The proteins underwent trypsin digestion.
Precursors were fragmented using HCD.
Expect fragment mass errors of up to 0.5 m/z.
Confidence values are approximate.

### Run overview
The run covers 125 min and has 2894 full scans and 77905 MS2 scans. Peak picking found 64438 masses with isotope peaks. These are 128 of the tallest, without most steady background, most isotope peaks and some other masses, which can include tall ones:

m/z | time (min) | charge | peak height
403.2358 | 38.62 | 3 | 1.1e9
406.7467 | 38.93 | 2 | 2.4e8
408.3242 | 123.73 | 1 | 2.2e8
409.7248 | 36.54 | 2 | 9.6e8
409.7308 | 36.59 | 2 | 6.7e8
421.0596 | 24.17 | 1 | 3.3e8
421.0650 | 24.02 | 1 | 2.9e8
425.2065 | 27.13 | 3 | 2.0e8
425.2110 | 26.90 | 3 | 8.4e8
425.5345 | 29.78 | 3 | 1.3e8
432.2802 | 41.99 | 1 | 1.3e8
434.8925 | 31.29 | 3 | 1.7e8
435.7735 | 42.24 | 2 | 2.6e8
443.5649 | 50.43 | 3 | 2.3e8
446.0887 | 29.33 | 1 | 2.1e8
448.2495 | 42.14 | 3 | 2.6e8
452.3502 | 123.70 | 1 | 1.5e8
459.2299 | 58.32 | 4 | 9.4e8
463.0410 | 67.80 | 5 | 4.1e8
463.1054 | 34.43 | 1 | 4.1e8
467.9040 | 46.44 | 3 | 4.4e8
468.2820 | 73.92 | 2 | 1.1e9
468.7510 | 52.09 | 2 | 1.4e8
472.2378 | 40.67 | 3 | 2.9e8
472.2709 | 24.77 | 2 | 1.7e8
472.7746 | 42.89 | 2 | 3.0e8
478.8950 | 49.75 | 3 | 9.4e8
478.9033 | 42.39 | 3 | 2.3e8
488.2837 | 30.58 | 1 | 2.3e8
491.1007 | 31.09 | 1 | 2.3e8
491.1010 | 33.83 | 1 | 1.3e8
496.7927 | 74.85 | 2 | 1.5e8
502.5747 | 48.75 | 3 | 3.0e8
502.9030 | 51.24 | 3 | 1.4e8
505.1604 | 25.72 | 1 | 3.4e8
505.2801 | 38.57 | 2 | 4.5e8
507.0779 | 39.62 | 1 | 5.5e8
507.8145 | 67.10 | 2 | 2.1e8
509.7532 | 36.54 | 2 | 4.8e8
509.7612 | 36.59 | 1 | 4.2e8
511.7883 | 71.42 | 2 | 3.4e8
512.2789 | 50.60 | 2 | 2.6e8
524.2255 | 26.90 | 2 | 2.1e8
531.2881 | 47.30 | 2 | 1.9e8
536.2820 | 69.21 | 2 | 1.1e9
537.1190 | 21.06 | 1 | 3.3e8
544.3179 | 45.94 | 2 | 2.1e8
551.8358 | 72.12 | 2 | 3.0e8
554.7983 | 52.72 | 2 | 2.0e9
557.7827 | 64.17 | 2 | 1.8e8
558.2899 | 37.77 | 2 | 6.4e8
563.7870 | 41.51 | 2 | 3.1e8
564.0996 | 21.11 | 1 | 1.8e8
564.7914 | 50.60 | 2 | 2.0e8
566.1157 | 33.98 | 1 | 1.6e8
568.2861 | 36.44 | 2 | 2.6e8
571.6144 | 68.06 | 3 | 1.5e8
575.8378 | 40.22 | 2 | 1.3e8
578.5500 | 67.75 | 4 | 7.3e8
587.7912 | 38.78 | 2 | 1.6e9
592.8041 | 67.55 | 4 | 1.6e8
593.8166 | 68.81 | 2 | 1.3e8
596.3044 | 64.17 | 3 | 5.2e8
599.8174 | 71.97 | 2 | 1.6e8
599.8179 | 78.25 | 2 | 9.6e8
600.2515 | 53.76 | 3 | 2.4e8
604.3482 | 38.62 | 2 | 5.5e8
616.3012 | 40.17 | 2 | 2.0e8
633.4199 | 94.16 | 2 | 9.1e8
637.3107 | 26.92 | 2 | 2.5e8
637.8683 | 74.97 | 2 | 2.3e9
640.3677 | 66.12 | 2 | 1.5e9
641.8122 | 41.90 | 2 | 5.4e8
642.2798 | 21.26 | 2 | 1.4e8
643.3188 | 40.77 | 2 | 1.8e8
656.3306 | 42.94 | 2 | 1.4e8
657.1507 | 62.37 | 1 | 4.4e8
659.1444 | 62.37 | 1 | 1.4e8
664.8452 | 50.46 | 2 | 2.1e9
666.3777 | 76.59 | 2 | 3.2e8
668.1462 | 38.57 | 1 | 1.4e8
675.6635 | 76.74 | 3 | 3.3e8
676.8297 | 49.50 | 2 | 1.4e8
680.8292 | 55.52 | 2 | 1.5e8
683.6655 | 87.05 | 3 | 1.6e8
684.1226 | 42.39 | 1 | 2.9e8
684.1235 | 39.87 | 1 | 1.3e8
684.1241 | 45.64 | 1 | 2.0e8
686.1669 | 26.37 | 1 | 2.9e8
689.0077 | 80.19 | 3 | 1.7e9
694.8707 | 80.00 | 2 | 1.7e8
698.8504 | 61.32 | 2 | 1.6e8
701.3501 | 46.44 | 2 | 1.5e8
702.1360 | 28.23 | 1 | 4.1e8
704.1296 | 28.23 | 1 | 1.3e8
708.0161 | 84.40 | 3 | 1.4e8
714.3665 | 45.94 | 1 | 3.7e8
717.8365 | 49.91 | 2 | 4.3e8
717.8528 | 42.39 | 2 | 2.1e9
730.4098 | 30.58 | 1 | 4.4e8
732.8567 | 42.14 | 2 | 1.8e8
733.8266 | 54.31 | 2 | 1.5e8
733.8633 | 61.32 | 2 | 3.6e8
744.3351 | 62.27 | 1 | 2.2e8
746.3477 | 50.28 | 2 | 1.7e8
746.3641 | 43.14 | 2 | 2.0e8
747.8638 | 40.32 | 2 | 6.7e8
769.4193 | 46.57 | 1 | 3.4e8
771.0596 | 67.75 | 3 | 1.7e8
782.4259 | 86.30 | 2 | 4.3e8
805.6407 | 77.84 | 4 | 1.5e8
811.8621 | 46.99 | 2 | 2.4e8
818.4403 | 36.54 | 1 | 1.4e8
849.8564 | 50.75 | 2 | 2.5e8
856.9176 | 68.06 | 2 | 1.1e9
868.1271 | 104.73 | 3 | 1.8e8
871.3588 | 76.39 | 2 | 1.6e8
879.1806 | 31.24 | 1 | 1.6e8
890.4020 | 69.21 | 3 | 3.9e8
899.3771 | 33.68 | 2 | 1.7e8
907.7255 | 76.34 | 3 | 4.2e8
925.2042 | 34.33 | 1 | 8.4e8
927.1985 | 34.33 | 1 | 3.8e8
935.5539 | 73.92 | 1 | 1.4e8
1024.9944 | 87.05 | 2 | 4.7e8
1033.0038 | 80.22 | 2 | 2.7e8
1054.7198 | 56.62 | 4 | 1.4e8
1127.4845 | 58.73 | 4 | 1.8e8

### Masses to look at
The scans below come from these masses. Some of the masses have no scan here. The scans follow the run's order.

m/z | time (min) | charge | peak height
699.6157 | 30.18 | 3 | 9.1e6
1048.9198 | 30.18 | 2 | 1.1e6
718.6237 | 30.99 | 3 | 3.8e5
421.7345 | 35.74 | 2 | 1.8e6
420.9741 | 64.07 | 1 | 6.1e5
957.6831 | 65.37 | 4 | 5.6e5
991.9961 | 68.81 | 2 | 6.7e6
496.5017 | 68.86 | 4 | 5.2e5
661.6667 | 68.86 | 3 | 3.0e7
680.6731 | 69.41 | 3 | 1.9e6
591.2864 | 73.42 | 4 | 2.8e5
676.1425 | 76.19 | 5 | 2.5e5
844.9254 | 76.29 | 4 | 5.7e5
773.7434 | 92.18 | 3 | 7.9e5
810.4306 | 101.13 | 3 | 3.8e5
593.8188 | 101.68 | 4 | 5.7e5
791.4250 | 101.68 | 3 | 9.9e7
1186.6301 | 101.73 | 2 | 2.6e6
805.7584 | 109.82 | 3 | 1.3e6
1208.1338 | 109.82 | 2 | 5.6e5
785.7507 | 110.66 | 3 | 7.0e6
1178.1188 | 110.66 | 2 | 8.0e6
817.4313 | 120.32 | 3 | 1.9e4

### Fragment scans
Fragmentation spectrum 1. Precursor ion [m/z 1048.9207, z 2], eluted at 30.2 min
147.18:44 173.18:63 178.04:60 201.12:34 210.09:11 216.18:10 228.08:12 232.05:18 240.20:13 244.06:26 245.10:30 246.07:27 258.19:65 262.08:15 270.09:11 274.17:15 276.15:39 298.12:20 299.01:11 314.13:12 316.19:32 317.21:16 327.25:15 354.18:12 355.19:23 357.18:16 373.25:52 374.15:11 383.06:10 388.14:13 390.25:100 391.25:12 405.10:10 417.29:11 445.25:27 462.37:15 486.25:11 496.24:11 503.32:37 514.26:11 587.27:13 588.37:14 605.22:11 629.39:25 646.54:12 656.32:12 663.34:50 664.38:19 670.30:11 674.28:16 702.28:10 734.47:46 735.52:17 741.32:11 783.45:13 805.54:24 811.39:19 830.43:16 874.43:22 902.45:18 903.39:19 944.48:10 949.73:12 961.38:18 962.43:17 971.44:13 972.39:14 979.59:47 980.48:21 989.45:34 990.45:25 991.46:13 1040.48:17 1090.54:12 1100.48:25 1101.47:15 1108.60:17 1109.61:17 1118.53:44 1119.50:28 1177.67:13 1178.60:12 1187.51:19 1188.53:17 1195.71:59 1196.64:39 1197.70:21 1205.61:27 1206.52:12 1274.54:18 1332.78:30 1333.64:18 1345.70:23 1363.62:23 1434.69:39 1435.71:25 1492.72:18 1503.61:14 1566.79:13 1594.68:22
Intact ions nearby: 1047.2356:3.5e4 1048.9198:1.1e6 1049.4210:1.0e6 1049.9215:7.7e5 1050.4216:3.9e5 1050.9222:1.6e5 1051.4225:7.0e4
What each peak is:
* 147.18 = y1 +K
* 276.15 = y2 +E
* 390.25 = y3 +N
* 503.32 = y4 +L
* 663.34 = y5 +C[Carbamidomethyl]
* 734.47 = y6 +A
* 805.54 = y7 +A
* 979.59 = y9 +SS
* 1108.60 = y10 +E
* 1195.71 = y11 +S
* 1332.78 = y12 +H
* 1492.72 = y13 +C[Carbamidomethyl]
* 201.12 = b2 +SL
* 316.19 = b3 +D
* 445.25 = b4 +E
* 605.22 = b5 +C[Carbamidomethyl]
* 902.45 = b7 +C[Carbamidomethyl]H
* 989.45 = b8 +S
* 1118.53 = b9 +E
* 1205.61 = b10 +S
* 1363.62 = b12 +SA
* 1434.69 = b13 +A
* 1594.68 = b14 +C[Carbamidomethyl]
* 486.25 = y4-NH3
* 298.12 = b3-H2O
* 587.27 = b5-H2O
* 971.44 = b8-H2O
* 1100.48 = b9-H2O
* 1187.51 = b10-H2O
* 1274.54 = b11-H2O
* 1345.70 = b12-H2O
* 173.18 = a2
* 417.29 = a4
* 874.43 = a7 or y8-H2O
* 961.38 = a8 or y9-H2O
* 1090.54 = y10-H2O or a9
* 391.25 = y3 13C
* 664.38 = y5 13C
* 735.52 = y6 13C
* 980.48 = y9 13C
* 990.45 = b8 13C
* 1101.47 = b9-H2O 13C
* 1119.50 = b9 13C
* 1188.53 = b10-H2O 13C
* 1196.64 = y11 13C
* 1206.52 = b10 13C
* 1333.64 = y12 13C
* 1435.71 = b13 13C
Leading candidate: SLDEC[Carbamidomethyl]C[Carbamidomethyl]HSESSAAC[Carbamidomethyl]LNEK
Confidence in the match: very strong
Alternatives: n/a

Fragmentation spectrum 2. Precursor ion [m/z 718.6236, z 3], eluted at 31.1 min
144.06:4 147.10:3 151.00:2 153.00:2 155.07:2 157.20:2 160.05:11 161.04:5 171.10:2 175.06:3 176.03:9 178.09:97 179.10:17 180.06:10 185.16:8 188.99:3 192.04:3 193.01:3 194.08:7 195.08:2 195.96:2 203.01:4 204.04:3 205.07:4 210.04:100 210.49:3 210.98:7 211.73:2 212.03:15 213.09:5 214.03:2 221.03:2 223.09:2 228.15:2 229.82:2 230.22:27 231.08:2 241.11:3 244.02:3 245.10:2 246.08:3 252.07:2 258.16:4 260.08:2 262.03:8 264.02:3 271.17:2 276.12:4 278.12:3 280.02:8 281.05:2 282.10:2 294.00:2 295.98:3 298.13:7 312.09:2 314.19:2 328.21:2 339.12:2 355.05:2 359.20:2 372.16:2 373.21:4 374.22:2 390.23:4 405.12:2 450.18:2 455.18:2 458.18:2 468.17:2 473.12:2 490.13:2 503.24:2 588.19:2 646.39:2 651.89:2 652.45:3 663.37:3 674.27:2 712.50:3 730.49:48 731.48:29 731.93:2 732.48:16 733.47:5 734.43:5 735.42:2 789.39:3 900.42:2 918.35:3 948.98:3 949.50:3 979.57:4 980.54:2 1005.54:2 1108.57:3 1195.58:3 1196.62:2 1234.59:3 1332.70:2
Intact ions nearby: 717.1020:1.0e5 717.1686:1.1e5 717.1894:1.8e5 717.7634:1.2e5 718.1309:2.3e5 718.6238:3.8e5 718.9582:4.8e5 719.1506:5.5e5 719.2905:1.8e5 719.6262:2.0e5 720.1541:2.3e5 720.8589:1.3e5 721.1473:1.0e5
What each peak is:
* 147.10 = y1 +K
* 276.12 = y2 +E
* 390.23 = y3 +N
* 503.24 = y4 +L
* 663.37 = y5 +C[Carbamidomethyl]
* 979.57 = y9
* 1108.57 = y10 +E
* 1195.58 = y11 +S
* 1332.70 = y12 +H
* 948.98 = y16++
* 1005.54 = y17++ +L
* 230.22 = a2
* 980.54 = y9 13C
* 1196.62 = y11 13C
Leading candidate: [Carbamidomethyl]-SLDEC[Carbamidomethyl]C[Carbamidomethyl]HSESSAAC[Carbamidomethyl]LNEK
Confidence in the match: weak
Alternatives: n/a

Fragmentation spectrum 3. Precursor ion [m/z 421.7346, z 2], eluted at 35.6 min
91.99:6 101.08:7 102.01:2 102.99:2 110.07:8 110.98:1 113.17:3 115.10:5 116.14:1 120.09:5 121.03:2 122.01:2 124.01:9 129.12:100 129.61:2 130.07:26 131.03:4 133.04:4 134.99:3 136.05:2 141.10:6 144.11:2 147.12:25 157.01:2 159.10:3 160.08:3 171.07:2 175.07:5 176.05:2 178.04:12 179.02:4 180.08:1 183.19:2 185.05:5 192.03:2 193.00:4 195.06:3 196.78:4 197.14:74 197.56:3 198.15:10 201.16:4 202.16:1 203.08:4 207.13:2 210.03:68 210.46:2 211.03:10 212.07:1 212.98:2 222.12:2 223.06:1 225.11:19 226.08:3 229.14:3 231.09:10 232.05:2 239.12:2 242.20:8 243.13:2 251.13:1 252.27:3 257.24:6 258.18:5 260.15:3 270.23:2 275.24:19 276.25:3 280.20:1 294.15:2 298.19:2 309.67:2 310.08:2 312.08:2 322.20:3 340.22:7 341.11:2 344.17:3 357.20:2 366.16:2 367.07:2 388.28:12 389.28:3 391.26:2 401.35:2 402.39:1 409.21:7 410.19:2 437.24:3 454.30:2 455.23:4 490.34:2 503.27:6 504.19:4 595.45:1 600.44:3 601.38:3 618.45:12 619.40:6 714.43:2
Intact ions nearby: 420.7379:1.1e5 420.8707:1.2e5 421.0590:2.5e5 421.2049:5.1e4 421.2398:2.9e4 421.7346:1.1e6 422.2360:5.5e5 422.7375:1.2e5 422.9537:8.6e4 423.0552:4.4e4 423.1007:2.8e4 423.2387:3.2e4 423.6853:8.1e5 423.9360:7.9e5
What each peak is:
* 147.12 = y1 +K
* 275.24 = y2 +Q
* 388.28 = y3 +I
* 600.44 = y5 +DP
* 455.23 = b4
* 129.12 = y1-H2O
* 225.11 = b2-H2O
* 340.22 = b3-H2O
* 437.24 = b4-H2O
* 389.28 = y3 13C
Leading candidate: ELDPIQK
Confidence in the match: very weak
Alternatives: QLDEPKL [very weak]
The fragments do not clearly separate these candidates.

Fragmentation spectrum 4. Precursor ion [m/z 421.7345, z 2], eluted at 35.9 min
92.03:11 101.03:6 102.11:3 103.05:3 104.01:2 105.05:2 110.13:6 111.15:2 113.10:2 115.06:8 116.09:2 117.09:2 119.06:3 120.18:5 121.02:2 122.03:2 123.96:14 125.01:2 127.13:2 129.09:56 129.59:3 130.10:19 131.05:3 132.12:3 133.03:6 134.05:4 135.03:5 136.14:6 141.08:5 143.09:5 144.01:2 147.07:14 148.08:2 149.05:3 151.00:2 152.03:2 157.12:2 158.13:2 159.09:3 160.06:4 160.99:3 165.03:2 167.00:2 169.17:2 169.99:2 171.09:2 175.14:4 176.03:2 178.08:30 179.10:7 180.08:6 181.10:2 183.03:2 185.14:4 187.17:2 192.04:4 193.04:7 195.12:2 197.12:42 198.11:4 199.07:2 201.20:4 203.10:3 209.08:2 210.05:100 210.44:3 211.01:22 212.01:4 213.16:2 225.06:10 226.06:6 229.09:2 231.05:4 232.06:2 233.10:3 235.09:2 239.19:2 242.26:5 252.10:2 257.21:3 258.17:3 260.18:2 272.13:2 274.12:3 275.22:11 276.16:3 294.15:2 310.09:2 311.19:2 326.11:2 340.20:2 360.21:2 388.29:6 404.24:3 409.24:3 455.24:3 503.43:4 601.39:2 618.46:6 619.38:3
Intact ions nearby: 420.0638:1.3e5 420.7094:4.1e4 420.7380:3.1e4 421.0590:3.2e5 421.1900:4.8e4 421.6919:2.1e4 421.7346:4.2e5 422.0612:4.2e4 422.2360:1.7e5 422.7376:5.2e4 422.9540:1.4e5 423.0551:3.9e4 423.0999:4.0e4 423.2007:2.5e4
What each peak is: no ion series assigned
Leading candidate: none found

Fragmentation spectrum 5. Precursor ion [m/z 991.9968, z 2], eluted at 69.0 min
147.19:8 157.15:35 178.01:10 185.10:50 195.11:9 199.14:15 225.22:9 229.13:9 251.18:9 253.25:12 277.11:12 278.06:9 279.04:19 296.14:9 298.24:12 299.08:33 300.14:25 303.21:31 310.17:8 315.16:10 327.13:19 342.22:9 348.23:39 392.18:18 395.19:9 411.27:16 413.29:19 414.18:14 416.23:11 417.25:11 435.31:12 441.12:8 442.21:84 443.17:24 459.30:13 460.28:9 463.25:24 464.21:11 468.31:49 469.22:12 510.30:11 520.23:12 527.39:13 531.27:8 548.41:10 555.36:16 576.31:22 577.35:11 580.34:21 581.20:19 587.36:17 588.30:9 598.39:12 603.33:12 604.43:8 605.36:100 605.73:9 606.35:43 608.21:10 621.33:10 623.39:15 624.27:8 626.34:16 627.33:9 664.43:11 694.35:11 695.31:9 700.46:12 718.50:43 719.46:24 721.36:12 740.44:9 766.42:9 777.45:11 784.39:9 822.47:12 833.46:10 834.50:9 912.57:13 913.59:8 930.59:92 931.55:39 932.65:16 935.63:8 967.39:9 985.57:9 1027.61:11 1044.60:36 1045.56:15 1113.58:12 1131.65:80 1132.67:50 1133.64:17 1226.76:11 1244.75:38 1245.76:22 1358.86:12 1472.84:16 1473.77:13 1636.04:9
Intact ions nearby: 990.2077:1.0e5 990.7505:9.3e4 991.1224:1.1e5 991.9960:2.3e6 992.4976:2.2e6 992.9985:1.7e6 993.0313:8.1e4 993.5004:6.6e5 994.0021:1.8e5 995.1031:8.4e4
What each peak is:
* 147.19 = y1 +K
* 310.17 = y2 +Y
* 411.27 = y3 +T
* 468.31 = y4 +G
* 605.36 = y5 +H
* 718.50 = y6 +I
* 833.46 = y7 +D
* 930.59 = y8 +P
* 1044.60 = y9 +N
* 1131.65 = y10 +S
* 1244.75 = y11 +I
* 1472.84 = y13 +DL
* 185.10 = b2 +AL
* 348.23 = b3 +Y
* 626.34 = b5 +YD
* 587.36 = y5-H2O
* 700.46 = y6-H2O
* 912.57 = y8-H2O
* 1113.58 = y10-H2O
* 721.36 = b6-H2O
* 157.15 = a2
* 598.39 = a5
* 469.22 = y4 13C
* 719.46 = y6 13C
* 931.55 = y8 13C
* 1045.56 = y9 13C
* 1132.67 = y10 13C
* 1245.76 = y11 13C
* 1473.77 = y13 13C
Leading candidate: ALYYDLISNPDIHGTYK
Confidence in the match: very strong
Alternatives: n/a

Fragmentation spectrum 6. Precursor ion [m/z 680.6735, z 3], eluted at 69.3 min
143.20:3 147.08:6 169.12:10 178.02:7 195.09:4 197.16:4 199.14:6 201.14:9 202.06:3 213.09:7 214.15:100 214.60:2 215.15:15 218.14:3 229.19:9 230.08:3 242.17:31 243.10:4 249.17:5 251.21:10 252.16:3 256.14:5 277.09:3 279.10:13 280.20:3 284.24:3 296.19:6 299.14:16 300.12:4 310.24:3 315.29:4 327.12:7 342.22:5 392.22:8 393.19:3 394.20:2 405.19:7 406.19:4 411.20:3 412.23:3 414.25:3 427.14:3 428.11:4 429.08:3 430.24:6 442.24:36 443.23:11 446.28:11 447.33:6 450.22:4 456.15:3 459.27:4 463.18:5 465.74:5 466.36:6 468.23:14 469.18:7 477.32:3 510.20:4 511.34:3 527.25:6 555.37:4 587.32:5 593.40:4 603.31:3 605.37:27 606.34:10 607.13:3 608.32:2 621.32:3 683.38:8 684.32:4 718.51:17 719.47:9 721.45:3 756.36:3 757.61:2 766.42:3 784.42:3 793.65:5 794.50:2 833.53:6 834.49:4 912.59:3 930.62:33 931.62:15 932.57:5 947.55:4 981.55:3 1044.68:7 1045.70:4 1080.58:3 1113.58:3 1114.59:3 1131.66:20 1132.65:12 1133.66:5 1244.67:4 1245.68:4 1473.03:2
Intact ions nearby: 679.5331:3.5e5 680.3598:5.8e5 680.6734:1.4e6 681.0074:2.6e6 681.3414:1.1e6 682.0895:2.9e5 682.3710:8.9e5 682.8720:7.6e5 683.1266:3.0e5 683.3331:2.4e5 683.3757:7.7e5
Relative to scan 5, this peptide measures about 57.02 Da heavier. Recurring here: that scan's y3, y4, y5, y7, y8, y9, y10 and y11. Moved by the same mass: that scan's b2 to 242.17, b3 to 405.19, b5 to 683.38.
What each peak is:
* 147.08 = y1 +K
* 310.24 = y2 +Y
* 411.20 = y3 +T
* 468.23 = y4 +G
* 605.37 = y5 +H
* 833.53 = y7 +DI
* 930.62 = y8 +P
* 1044.68 = y9 +N
* 1131.66 = y10 +S
* 1244.67 = y11 +I
* 242.17 = b2 +[Carbamidomethyl]-AL
* 405.19 = b3 +Y
* 683.38 = b5 +YD
* 587.32 = y5-H2O
* 214.15 = a2
* 718.51 = y6 or b12++
* 606.34 = y5 13C
* 684.32 = b5 13C
* 834.49 = y7 13C
* 931.62 = y8 13C
* 1045.70 = y9 13C
* 1132.65 = y10 13C
* 1245.68 = y11 13C
Leading candidate: [Carbamidomethyl]-ALYYDLISNPDIHGTYK
Confidence in the match: moderate
Alternatives: n/a

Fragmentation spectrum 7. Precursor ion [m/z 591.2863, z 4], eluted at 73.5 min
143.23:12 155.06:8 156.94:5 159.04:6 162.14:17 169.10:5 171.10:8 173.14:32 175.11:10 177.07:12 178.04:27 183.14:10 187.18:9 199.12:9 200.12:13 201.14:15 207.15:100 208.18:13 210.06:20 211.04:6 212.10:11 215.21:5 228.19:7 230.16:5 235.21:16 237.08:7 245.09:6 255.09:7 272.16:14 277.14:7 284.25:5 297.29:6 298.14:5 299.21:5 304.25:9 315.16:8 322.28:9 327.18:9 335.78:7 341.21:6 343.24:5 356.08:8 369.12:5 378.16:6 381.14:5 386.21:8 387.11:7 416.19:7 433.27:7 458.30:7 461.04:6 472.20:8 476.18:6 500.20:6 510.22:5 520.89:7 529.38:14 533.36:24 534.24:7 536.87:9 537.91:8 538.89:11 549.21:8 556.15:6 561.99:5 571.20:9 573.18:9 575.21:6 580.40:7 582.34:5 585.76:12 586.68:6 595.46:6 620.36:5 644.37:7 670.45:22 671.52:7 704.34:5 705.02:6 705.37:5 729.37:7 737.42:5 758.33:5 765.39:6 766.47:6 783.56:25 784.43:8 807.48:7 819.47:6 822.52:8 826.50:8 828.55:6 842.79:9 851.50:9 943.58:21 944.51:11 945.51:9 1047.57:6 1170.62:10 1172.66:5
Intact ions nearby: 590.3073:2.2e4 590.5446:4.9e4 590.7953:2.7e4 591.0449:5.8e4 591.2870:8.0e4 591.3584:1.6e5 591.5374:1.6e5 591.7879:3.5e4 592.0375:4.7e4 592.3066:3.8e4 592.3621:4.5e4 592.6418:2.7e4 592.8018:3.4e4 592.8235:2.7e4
What each peak is:
* 175.11 = y1 +R
* 272.16 = y2 +P
* 386.21 = y3 +N
* 533.36 = y4 +F
* 670.45 = y5 +H
* 783.56 = y6 +L
* 943.58 = y7 +C[Carbamidomethyl]
* 1170.62 = y9 +NL
* 822.52 = y13++
* 235.21 = b2 +SF
* 322.28 = b3 +S
* 304.25 = b3-H2O
* 644.37 = b6-H2O
* 207.15 = a2
* 534.24 = y4 13C
* 671.52 = y5 13C
* 784.43 = y6 13C
* 944.51 = y7 13C
Leading candidate: SFSLNLGKDDN[Deamidated]NLC[Carbamidomethyl]LHFNPR
Confidence in the match: strong
Alternatives: SFSLNLGKDDNN[Deamidated]LC[Carbamidomethyl]LHFNPR [very weak]
Localization is not certain.

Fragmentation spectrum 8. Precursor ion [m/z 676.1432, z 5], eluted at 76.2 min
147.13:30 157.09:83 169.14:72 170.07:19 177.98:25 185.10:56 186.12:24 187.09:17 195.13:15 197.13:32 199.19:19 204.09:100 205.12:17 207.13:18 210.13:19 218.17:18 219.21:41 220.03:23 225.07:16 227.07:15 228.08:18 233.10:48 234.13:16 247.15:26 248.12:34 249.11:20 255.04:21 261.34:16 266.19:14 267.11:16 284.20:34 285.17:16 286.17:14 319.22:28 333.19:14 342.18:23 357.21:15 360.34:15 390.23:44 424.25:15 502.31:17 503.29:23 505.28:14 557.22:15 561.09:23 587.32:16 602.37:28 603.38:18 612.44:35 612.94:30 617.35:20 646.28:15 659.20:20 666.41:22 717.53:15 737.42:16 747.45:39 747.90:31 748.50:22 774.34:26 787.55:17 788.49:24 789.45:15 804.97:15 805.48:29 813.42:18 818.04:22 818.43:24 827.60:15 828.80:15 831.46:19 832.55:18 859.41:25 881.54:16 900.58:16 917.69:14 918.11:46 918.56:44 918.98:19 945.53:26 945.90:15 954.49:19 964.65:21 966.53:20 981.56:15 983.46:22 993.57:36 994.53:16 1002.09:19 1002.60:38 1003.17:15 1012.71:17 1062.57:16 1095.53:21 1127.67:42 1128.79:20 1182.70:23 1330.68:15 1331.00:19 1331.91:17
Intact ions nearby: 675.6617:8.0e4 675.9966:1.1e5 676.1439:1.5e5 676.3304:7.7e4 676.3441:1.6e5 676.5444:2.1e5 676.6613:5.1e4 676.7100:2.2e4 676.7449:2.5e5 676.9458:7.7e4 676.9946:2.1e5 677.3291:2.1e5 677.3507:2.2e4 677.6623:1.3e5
What each peak is:
* 147.13 = y1 +K
* 204.09 = y2 +G
* 319.22 = y3 +D
* 390.23 = y4 +A
* 503.29 = y5 +I
* 617.35 = y6 +N
* 1330.68 = y12
* 747.45 = y13++ +Y
* 804.97 = y14++ +D
* 918.11 = y16++ +PE
* 612.44 = y16+++
* 1002.09 = y18++ +PA
* 185.10 = b2 +SP
* 284.20 = b3 +V
* 266.19 = b3-H2O
* 818.43 = b7-H2O
* 157.09 = a2
Leading candidate: SPVFLYEDHTGKPAPEDYPLFRTVNIADGK
Confidence in the match: very strong
Alternatives: n/a

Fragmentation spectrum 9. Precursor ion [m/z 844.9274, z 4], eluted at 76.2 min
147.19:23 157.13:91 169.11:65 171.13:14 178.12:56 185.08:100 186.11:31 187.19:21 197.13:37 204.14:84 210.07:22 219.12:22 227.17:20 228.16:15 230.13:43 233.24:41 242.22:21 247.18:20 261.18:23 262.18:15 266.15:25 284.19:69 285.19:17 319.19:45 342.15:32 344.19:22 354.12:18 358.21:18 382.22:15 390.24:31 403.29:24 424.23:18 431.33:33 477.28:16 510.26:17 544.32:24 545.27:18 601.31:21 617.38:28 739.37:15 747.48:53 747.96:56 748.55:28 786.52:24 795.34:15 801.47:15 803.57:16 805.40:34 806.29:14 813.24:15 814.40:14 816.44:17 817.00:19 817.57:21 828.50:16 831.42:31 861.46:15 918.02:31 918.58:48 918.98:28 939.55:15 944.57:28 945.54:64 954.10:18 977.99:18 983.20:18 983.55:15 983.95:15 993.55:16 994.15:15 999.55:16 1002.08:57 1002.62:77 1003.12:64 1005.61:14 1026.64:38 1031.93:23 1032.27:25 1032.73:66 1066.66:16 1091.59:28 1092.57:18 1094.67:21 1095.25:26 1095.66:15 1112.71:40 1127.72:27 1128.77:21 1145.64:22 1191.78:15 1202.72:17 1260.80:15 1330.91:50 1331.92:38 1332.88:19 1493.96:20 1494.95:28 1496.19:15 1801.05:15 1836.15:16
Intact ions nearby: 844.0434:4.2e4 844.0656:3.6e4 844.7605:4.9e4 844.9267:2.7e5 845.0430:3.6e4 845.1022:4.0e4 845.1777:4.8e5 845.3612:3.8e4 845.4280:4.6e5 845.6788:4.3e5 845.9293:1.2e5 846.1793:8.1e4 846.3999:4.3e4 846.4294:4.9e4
The same neutral mass as scan 8, in a different charge state and at about the same time. The peaks in common include that scan's y2, y3, y4, y6, y12, y13++, y16++ and y18++.
What each peak is:
* 147.19 = y1 +K
* 204.14 = y2 +G
* 319.19 = y3 +D
* 390.24 = y4 +A
* 617.38 = y6 +NI
* 817.57 = y8 +TV
* 1330.91 = y12
* 1493.96 = y13 +Y
* 747.48 = y13++
* 918.02 = y16++ +PED
* 1002.08 = y18++ +PA
* 1094.67 = y20++ +GK
* 945.54 = y25+++
* 983.20 = y26+++ +L
* 1031.93 = y27+++ +F
* 185.08 = b2 +SP
* 284.19 = b3 +V
* 431.33 = b4 +F
* 544.32 = b5 +L
* 1202.72 = b21++
* 266.15 = b3-H2O
* 157.13 = a2
* 403.29 = a4
* 1331.92 = y12 13C
Leading candidate: SPVFLYEDHTGKPAPEDYPLFRTVNIADGK
Confidence in the match: very strong
Alternatives: n/a

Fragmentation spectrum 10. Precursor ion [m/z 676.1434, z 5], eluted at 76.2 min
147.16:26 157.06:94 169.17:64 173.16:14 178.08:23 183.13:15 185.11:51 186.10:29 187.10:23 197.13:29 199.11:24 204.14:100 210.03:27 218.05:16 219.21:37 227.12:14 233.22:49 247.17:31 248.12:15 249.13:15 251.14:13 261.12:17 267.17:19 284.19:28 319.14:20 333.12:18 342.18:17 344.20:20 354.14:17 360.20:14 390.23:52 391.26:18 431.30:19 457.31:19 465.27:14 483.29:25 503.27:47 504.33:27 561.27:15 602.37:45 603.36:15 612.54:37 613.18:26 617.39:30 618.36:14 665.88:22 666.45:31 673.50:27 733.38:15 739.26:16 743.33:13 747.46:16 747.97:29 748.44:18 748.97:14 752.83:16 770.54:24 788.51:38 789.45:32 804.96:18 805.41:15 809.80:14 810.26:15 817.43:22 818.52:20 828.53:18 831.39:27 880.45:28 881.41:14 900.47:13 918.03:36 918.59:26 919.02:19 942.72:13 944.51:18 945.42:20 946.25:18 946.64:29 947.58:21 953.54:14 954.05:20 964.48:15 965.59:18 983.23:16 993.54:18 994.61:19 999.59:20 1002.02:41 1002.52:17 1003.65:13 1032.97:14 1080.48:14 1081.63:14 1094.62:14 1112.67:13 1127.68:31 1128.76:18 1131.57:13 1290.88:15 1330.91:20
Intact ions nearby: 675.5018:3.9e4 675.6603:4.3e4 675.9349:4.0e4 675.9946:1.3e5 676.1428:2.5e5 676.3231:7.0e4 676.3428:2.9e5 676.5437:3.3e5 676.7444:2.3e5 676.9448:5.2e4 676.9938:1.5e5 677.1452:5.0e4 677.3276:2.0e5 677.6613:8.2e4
The same neutral mass as scan 9, in a different charge state and at about the same time. The peaks in common include that scan's y2, y3, y4, y6, y8, y16++, y18++ and y20++.
What each peak is:
* 147.16 = y1 +K
* 204.14 = y2 +G
* 319.14 = y3 +D
* 390.23 = y4 +A
* 503.27 = y5 +I
* 617.39 = y6 +N
* 817.43 = y8 +TV
* 665.88 = y12++
* 804.96 = y14++ +DY
* 918.03 = y16++ +PE
* 612.54 = y16+++
* 953.54 = y17++ +A
* 1002.02 = y18++ +P
* 1094.62 = y20++ +GK
* 185.11 = b2 +SP
* 284.19 = b3 +V
* 431.30 = b4 +F
* 942.72 = b17++
* 157.06 = a2
* 391.26 = y4 13C
* 618.36 = y6 13C
Leading candidate: SPVFLYEDHTGKPAPEDYPLFRTVNIADGK
Confidence in the match: very strong
Alternatives: n/a

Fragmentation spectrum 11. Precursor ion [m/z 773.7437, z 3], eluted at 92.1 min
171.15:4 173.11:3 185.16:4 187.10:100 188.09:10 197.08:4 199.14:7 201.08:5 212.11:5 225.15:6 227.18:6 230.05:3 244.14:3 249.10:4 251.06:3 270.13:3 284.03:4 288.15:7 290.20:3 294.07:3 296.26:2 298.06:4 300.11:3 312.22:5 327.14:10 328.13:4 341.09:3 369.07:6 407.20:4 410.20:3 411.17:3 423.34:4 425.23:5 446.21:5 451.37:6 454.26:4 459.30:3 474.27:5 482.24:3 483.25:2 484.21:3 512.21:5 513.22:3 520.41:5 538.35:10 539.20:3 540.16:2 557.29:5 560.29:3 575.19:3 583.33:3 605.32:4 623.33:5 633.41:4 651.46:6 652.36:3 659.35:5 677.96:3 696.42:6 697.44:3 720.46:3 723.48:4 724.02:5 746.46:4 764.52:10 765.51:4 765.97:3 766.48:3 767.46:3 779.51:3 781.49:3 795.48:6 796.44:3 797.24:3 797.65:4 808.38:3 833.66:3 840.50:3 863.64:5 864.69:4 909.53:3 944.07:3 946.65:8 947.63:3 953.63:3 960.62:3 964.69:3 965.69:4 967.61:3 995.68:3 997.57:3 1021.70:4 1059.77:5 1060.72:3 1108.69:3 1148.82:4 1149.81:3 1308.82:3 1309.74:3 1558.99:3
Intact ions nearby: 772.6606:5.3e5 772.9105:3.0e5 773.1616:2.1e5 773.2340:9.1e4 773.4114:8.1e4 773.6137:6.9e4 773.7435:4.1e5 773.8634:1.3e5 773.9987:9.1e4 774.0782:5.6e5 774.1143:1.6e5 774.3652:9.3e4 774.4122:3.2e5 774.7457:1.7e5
What each peak is:
* 187.10 = y2 +PA
* 288.15 = y3 +T
* 227.18 = b2 +LL
* 451.37 = b4 +SH
* 538.35 = b5 +S
* 651.46 = b6 +L
* 764.52 = b7 +L
* 863.64 = b8 +V
* 964.69 = b9 +T
* 1148.82 = b11 +LA
* 1308.82 = b12 +C[Carbamidomethyl]
* 723.48 = b13++ +H
* 1558.99 = b14 +L
* 296.26 = b3-H2O
* 633.41 = b6-H2O
* 746.46 = b7-H2O
* 946.65 = b9-H2O
* 539.20 = b5 13C
* 765.51 = b7 13C
* 947.63 = b9-H2O 13C
* 1149.81 = b11 13C
* 1309.74 = b12 13C
Leading candidate: LLSHSLLVTLAC[Carbamidomethyl]HLPNDFTPA
Confidence in the match: very strong
Alternatives: n/a

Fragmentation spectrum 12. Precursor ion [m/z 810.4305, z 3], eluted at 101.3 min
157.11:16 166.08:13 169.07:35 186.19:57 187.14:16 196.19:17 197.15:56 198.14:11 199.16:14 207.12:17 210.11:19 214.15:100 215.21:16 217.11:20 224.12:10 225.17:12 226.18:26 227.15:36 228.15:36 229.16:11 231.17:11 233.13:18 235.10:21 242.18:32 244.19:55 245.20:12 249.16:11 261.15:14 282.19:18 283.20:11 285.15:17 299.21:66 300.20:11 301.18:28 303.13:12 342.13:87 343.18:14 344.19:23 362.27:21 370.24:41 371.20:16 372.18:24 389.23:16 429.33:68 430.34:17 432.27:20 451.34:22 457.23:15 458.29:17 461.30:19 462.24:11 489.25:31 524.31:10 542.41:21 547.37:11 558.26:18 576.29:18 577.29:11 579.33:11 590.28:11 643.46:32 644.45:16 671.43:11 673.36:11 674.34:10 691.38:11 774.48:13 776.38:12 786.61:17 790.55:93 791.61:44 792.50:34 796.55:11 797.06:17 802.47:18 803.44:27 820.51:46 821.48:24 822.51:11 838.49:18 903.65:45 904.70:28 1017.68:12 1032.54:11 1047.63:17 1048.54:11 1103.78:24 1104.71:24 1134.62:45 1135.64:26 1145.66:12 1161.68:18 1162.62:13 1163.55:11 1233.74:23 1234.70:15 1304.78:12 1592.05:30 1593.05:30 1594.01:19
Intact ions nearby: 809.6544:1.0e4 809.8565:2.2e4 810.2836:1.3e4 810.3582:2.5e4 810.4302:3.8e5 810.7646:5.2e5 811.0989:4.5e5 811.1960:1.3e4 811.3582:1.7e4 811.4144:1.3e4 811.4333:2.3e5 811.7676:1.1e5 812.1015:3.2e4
What each peak is:
* 244.19 = y2 +PK
* 429.33 = y3 +K[Carbamidomethyl]
* 542.41 = y4 +I
* 643.46 = y5 +T
* 790.55 = y6 +F
* 903.65 = y7 +L
* 1103.78 = y9 +SI
* 1592.05 = y13
* 796.55 = y13++
* 242.18 = b2 +QL
* 389.23 = b3 +F
* 691.38 = b7
* 838.49 = b8 +F
* 820.51 = b15++
* 226.18 = y2-H2O
* 227.15 = y2-NH3
* 1233.74 = y10-NH3
* 225.17 = b2-NH3
* 458.29 = b4-H2O
* 673.36 = b7-H2O
* 214.15 = a2
* 590.28 = b6 or b11++
* 430.34 = y3 13C
* 644.45 = y5 13C
* 791.61 = y6 13C
* 904.70 = y7 13C
* 1234.70 = y10-NH3 13C
* 1593.05 = y13 13C
Leading candidate: QLFSGGTFPEDFSILFTIK[Carbamidomethyl]PK
Confidence in the match: moderate
Alternatives: QLFSGGTFPEDFSILFTIKPK[Carbamidomethyl] [very weak]
Localization is not certain.

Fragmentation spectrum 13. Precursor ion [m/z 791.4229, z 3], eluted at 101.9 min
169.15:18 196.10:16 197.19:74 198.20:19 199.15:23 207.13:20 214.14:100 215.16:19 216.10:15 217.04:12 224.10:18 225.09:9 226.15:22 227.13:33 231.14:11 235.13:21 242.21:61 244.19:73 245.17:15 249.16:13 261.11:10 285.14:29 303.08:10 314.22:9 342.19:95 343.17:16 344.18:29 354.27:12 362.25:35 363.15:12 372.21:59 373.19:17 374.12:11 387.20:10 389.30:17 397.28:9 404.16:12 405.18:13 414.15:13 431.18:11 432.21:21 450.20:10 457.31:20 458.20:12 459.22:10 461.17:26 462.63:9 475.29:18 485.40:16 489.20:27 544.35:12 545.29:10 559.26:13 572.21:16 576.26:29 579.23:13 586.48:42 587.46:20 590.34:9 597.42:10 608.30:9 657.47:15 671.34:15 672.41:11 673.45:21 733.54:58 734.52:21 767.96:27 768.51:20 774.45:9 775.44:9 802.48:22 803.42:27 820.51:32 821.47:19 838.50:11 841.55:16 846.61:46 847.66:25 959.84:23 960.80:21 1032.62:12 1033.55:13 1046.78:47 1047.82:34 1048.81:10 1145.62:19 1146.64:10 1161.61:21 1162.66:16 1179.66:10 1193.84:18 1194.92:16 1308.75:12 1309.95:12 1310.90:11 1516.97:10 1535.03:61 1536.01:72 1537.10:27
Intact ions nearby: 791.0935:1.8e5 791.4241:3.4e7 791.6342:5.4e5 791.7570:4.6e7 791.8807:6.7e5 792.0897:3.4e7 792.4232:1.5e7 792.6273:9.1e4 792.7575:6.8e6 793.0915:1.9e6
What each peak is:
* 244.19 = y2 +PK
* 485.40 = y4 +IK
* 586.48 = y5 +T
* 733.54 = y6 +F
* 846.61 = y7 +L
* 959.84 = y8 +I
* 1046.78 = y9 +S
* 1193.84 = y10 +F
* 597.42 = y10++
* 1308.75 = y11 +D
* 1535.03 = y13 +PE
* 767.96 = y13++
* 841.55 = y14++ +F
* 242.21 = b2 +QL
* 389.30 = b3 +F
* 838.50 = b8
* 1179.66 = b11 +PED
* 354.27 = y3-H2O
* 1161.61 = b11-H2O
* 214.14 = a2
* 372.21 = y3 or b3-NH3
* 590.34 = b6 or b11++
* 820.51 = b15++ or b8-H2O
* 587.46 = y5 13C
* 734.52 = y6 13C
* 847.66 = y7 13C
* 1047.82 = y9 13C
* 1162.66 = b11-H2O 13C
* 1194.92 = y10 13C
* 1536.01 = y13 13C
Leading candidate: QLFSGGTFPEDFSILFTIKPK
Confidence in the match: very strong
Alternatives: n/a

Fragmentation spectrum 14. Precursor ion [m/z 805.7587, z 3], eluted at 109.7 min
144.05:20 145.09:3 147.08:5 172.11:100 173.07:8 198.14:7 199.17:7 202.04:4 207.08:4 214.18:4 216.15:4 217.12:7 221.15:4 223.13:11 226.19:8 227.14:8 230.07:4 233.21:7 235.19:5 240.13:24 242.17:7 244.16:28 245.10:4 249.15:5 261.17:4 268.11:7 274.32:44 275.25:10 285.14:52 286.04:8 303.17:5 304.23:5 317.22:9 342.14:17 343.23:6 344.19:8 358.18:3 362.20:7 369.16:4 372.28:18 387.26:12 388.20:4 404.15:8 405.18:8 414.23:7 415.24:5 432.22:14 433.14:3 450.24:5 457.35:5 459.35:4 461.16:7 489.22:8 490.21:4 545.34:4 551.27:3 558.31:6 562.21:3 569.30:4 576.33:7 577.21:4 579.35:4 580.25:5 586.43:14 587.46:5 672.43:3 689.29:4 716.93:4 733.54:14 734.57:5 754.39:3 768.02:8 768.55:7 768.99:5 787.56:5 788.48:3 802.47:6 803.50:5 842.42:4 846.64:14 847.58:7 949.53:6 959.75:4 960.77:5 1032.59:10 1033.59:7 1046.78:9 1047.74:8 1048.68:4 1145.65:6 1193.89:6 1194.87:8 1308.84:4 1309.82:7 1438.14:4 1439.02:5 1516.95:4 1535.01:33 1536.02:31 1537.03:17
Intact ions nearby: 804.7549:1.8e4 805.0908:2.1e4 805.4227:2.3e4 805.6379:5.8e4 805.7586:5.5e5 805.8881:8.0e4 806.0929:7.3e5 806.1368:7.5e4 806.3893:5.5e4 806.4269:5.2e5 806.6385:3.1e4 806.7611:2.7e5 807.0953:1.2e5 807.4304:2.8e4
Relative to scan 13, the neutral mass is about 43.01 Da heavier. The peaks in common include that scan's y6, y7, y8, y9, y10, y11, y13 and y13++. Shifted by that mass: that scan's b2 to 285.14, b3 to 432.22.
What each peak is:
* 147.08 = y1 +K
* 244.16 = y2 +P
* 372.28 = y3 +K
* 586.43 = y5 +TI
* 733.54 = y6 +F
* 846.64 = y7 +L
* 959.75 = y8 +I
* 1046.78 = y9 +S
* 1193.89 = y10 +F
* 1308.84 = y11 +D
* 1535.01 = y13 +PE
* 768.02 = y13++
* 172.11 = b1 +[Carbamyl]-Q
* 285.14 = b2 +L
* 432.22 = b3 +F
* 576.33 = b5 +SG
* 317.22 = b6++ +G
* 226.19 = y2-H2O
* 414.23 = b3-H2O
* 558.31 = b5-H2O
* 144.05 = a1
* 433.14 = b3 13C
* 587.46 = y5 13C
* 734.57 = y6 13C
* 847.58 = y7 13C
* 1536.02 = y13 13C
Leading candidate: [Carbamyl]-QLFSGGTFPEDFSILFTIKPK
Confidence in the match: strong
Alternatives: n/a

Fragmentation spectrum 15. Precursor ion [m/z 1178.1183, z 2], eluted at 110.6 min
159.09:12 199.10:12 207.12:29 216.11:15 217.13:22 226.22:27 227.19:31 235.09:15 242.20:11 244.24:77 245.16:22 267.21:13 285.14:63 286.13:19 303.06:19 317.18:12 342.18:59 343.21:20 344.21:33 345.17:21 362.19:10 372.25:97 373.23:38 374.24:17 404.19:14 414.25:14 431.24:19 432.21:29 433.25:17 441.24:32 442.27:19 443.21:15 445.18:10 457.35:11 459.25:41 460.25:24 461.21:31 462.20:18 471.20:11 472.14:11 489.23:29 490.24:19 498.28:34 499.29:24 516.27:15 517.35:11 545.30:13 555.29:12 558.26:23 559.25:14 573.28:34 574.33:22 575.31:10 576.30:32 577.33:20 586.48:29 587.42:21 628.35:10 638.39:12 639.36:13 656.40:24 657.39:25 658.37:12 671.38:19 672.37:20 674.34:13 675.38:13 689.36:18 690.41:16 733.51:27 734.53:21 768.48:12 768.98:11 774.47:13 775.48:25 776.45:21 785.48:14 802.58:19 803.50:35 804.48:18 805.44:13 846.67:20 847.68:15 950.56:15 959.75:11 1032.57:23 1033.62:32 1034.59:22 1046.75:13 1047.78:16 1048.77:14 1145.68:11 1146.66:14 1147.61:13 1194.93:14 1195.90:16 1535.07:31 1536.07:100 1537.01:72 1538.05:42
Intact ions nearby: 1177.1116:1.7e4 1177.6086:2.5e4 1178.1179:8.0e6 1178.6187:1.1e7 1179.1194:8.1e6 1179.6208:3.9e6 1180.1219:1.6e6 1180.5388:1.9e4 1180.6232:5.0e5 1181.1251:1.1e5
Relative to scan 13, this peptide measures about 17.02 Da lighter. Shared peaks include scan 13's y2, y5, y6, y7, y8, y9 and y13.
What each peak is:
* 244.24 = y2 +PK
* 586.48 = y5 +TIK
* 733.51 = y6 +F
* 846.67 = y7 +L
* 959.75 = y8 +I
* 1046.75 = y9 +S
* 1535.07 = y13
* 459.25 = b4
* 516.27 = b5 +G
* 573.28 = b6 +G
* 674.34 = b7 +T
* 226.22 = y2-H2O
* 227.19 = y2-NH3
* 207.12 = b2-H2O
* 441.24 = b4-H2O
* 498.28 = b5-H2O
* 555.29 = b6-H2O
* 656.40 = b7-H2O
* 657.39 = b7-NH3
* 803.50 = b8-H2O
* 344.21 = a3
* 431.24 = a4
* 545.30 = a6
* 372.25 = b3 or y3
* 658.37 = b7-NH3 13C
Leading candidate: [Gln->pyro-Glu]-QLFSGGTFPEDFSILFTIKPK
Confidence in the match: very strong
Alternatives: n/a

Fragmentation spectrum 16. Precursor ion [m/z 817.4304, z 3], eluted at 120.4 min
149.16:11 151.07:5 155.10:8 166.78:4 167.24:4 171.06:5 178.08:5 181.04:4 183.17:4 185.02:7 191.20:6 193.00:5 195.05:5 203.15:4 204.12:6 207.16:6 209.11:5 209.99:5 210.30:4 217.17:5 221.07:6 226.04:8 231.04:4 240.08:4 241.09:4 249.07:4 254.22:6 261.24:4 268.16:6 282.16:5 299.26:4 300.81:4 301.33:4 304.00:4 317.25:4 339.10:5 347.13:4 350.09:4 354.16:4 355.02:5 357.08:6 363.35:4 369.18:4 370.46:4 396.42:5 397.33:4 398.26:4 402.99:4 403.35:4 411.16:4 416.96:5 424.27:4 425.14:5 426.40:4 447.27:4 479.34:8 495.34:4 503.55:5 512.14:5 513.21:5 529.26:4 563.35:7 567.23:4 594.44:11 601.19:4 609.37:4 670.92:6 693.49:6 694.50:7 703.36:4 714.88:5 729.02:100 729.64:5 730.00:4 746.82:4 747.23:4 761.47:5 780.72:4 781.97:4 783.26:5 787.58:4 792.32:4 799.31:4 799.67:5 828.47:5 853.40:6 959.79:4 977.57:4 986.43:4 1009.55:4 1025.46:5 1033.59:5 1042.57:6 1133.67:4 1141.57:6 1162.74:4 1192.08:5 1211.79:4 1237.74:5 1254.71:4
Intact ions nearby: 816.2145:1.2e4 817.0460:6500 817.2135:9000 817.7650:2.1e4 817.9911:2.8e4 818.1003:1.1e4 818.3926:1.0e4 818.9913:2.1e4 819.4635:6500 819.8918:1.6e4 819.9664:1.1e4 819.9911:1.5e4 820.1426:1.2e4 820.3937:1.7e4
What each peak is: no ion series assigned
Leading candidate: not identified

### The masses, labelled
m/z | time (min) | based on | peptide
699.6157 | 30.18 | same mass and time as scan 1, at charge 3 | SLDEC[Carbamidomethyl]C[Carbamidomethyl]HSESSAAC[Carbamidomethyl]LNEK
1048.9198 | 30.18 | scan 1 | SLDEC[Carbamidomethyl]C[Carbamidomethyl]HSESSAAC[Carbamidomethyl]LNEK
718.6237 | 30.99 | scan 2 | [Carbamidomethyl]-SLDEC[Carbamidomethyl]C[Carbamidomethyl]HSESSAAC[Carbamidomethyl]LNEK (only a guess)
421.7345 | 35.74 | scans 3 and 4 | ELDPIQK (only a guess)
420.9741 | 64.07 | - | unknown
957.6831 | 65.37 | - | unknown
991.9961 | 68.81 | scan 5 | ALYYDLISNPDIHGTYK
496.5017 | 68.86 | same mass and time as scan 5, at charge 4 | ALYYDLISNPDIHGTYK
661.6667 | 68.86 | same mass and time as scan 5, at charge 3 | ALYYDLISNPDIHGTYK
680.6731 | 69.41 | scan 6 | [Carbamidomethyl]-ALYYDLISNPDIHGTYK (uncertain)
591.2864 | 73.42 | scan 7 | SFSLNLGKDDN[Deamidated]NLC[Carbamidomethyl]LHFNPR (site uncertain)
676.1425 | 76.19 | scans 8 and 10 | SPVFLYEDHTGKPAPEDYPLFRTVNIADGK
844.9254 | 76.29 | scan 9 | SPVFLYEDHTGKPAPEDYPLFRTVNIADGK
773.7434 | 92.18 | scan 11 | LLSHSLLVTLAC[Carbamidomethyl]HLPNDFTPA
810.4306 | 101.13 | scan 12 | QLFSGGTFPEDFSILFTIK[Carbamidomethyl]PK (uncertain)
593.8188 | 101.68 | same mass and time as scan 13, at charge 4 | QLFSGGTFPEDFSILFTIKPK
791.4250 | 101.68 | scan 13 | QLFSGGTFPEDFSILFTIKPK
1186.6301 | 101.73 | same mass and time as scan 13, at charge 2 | QLFSGGTFPEDFSILFTIKPK
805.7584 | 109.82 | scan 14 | [Carbamyl]-QLFSGGTFPEDFSILFTIKPK
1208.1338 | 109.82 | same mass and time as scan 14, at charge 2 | [Carbamyl]-QLFSGGTFPEDFSILFTIKPK
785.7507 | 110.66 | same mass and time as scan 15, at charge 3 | [Gln->pyro-Glu]-QLFSGGTFPEDFSILFTIKPK
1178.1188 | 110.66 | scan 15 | [Gln->pyro-Glu]-QLFSGGTFPEDFSILFTIKPK
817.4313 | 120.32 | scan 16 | unknown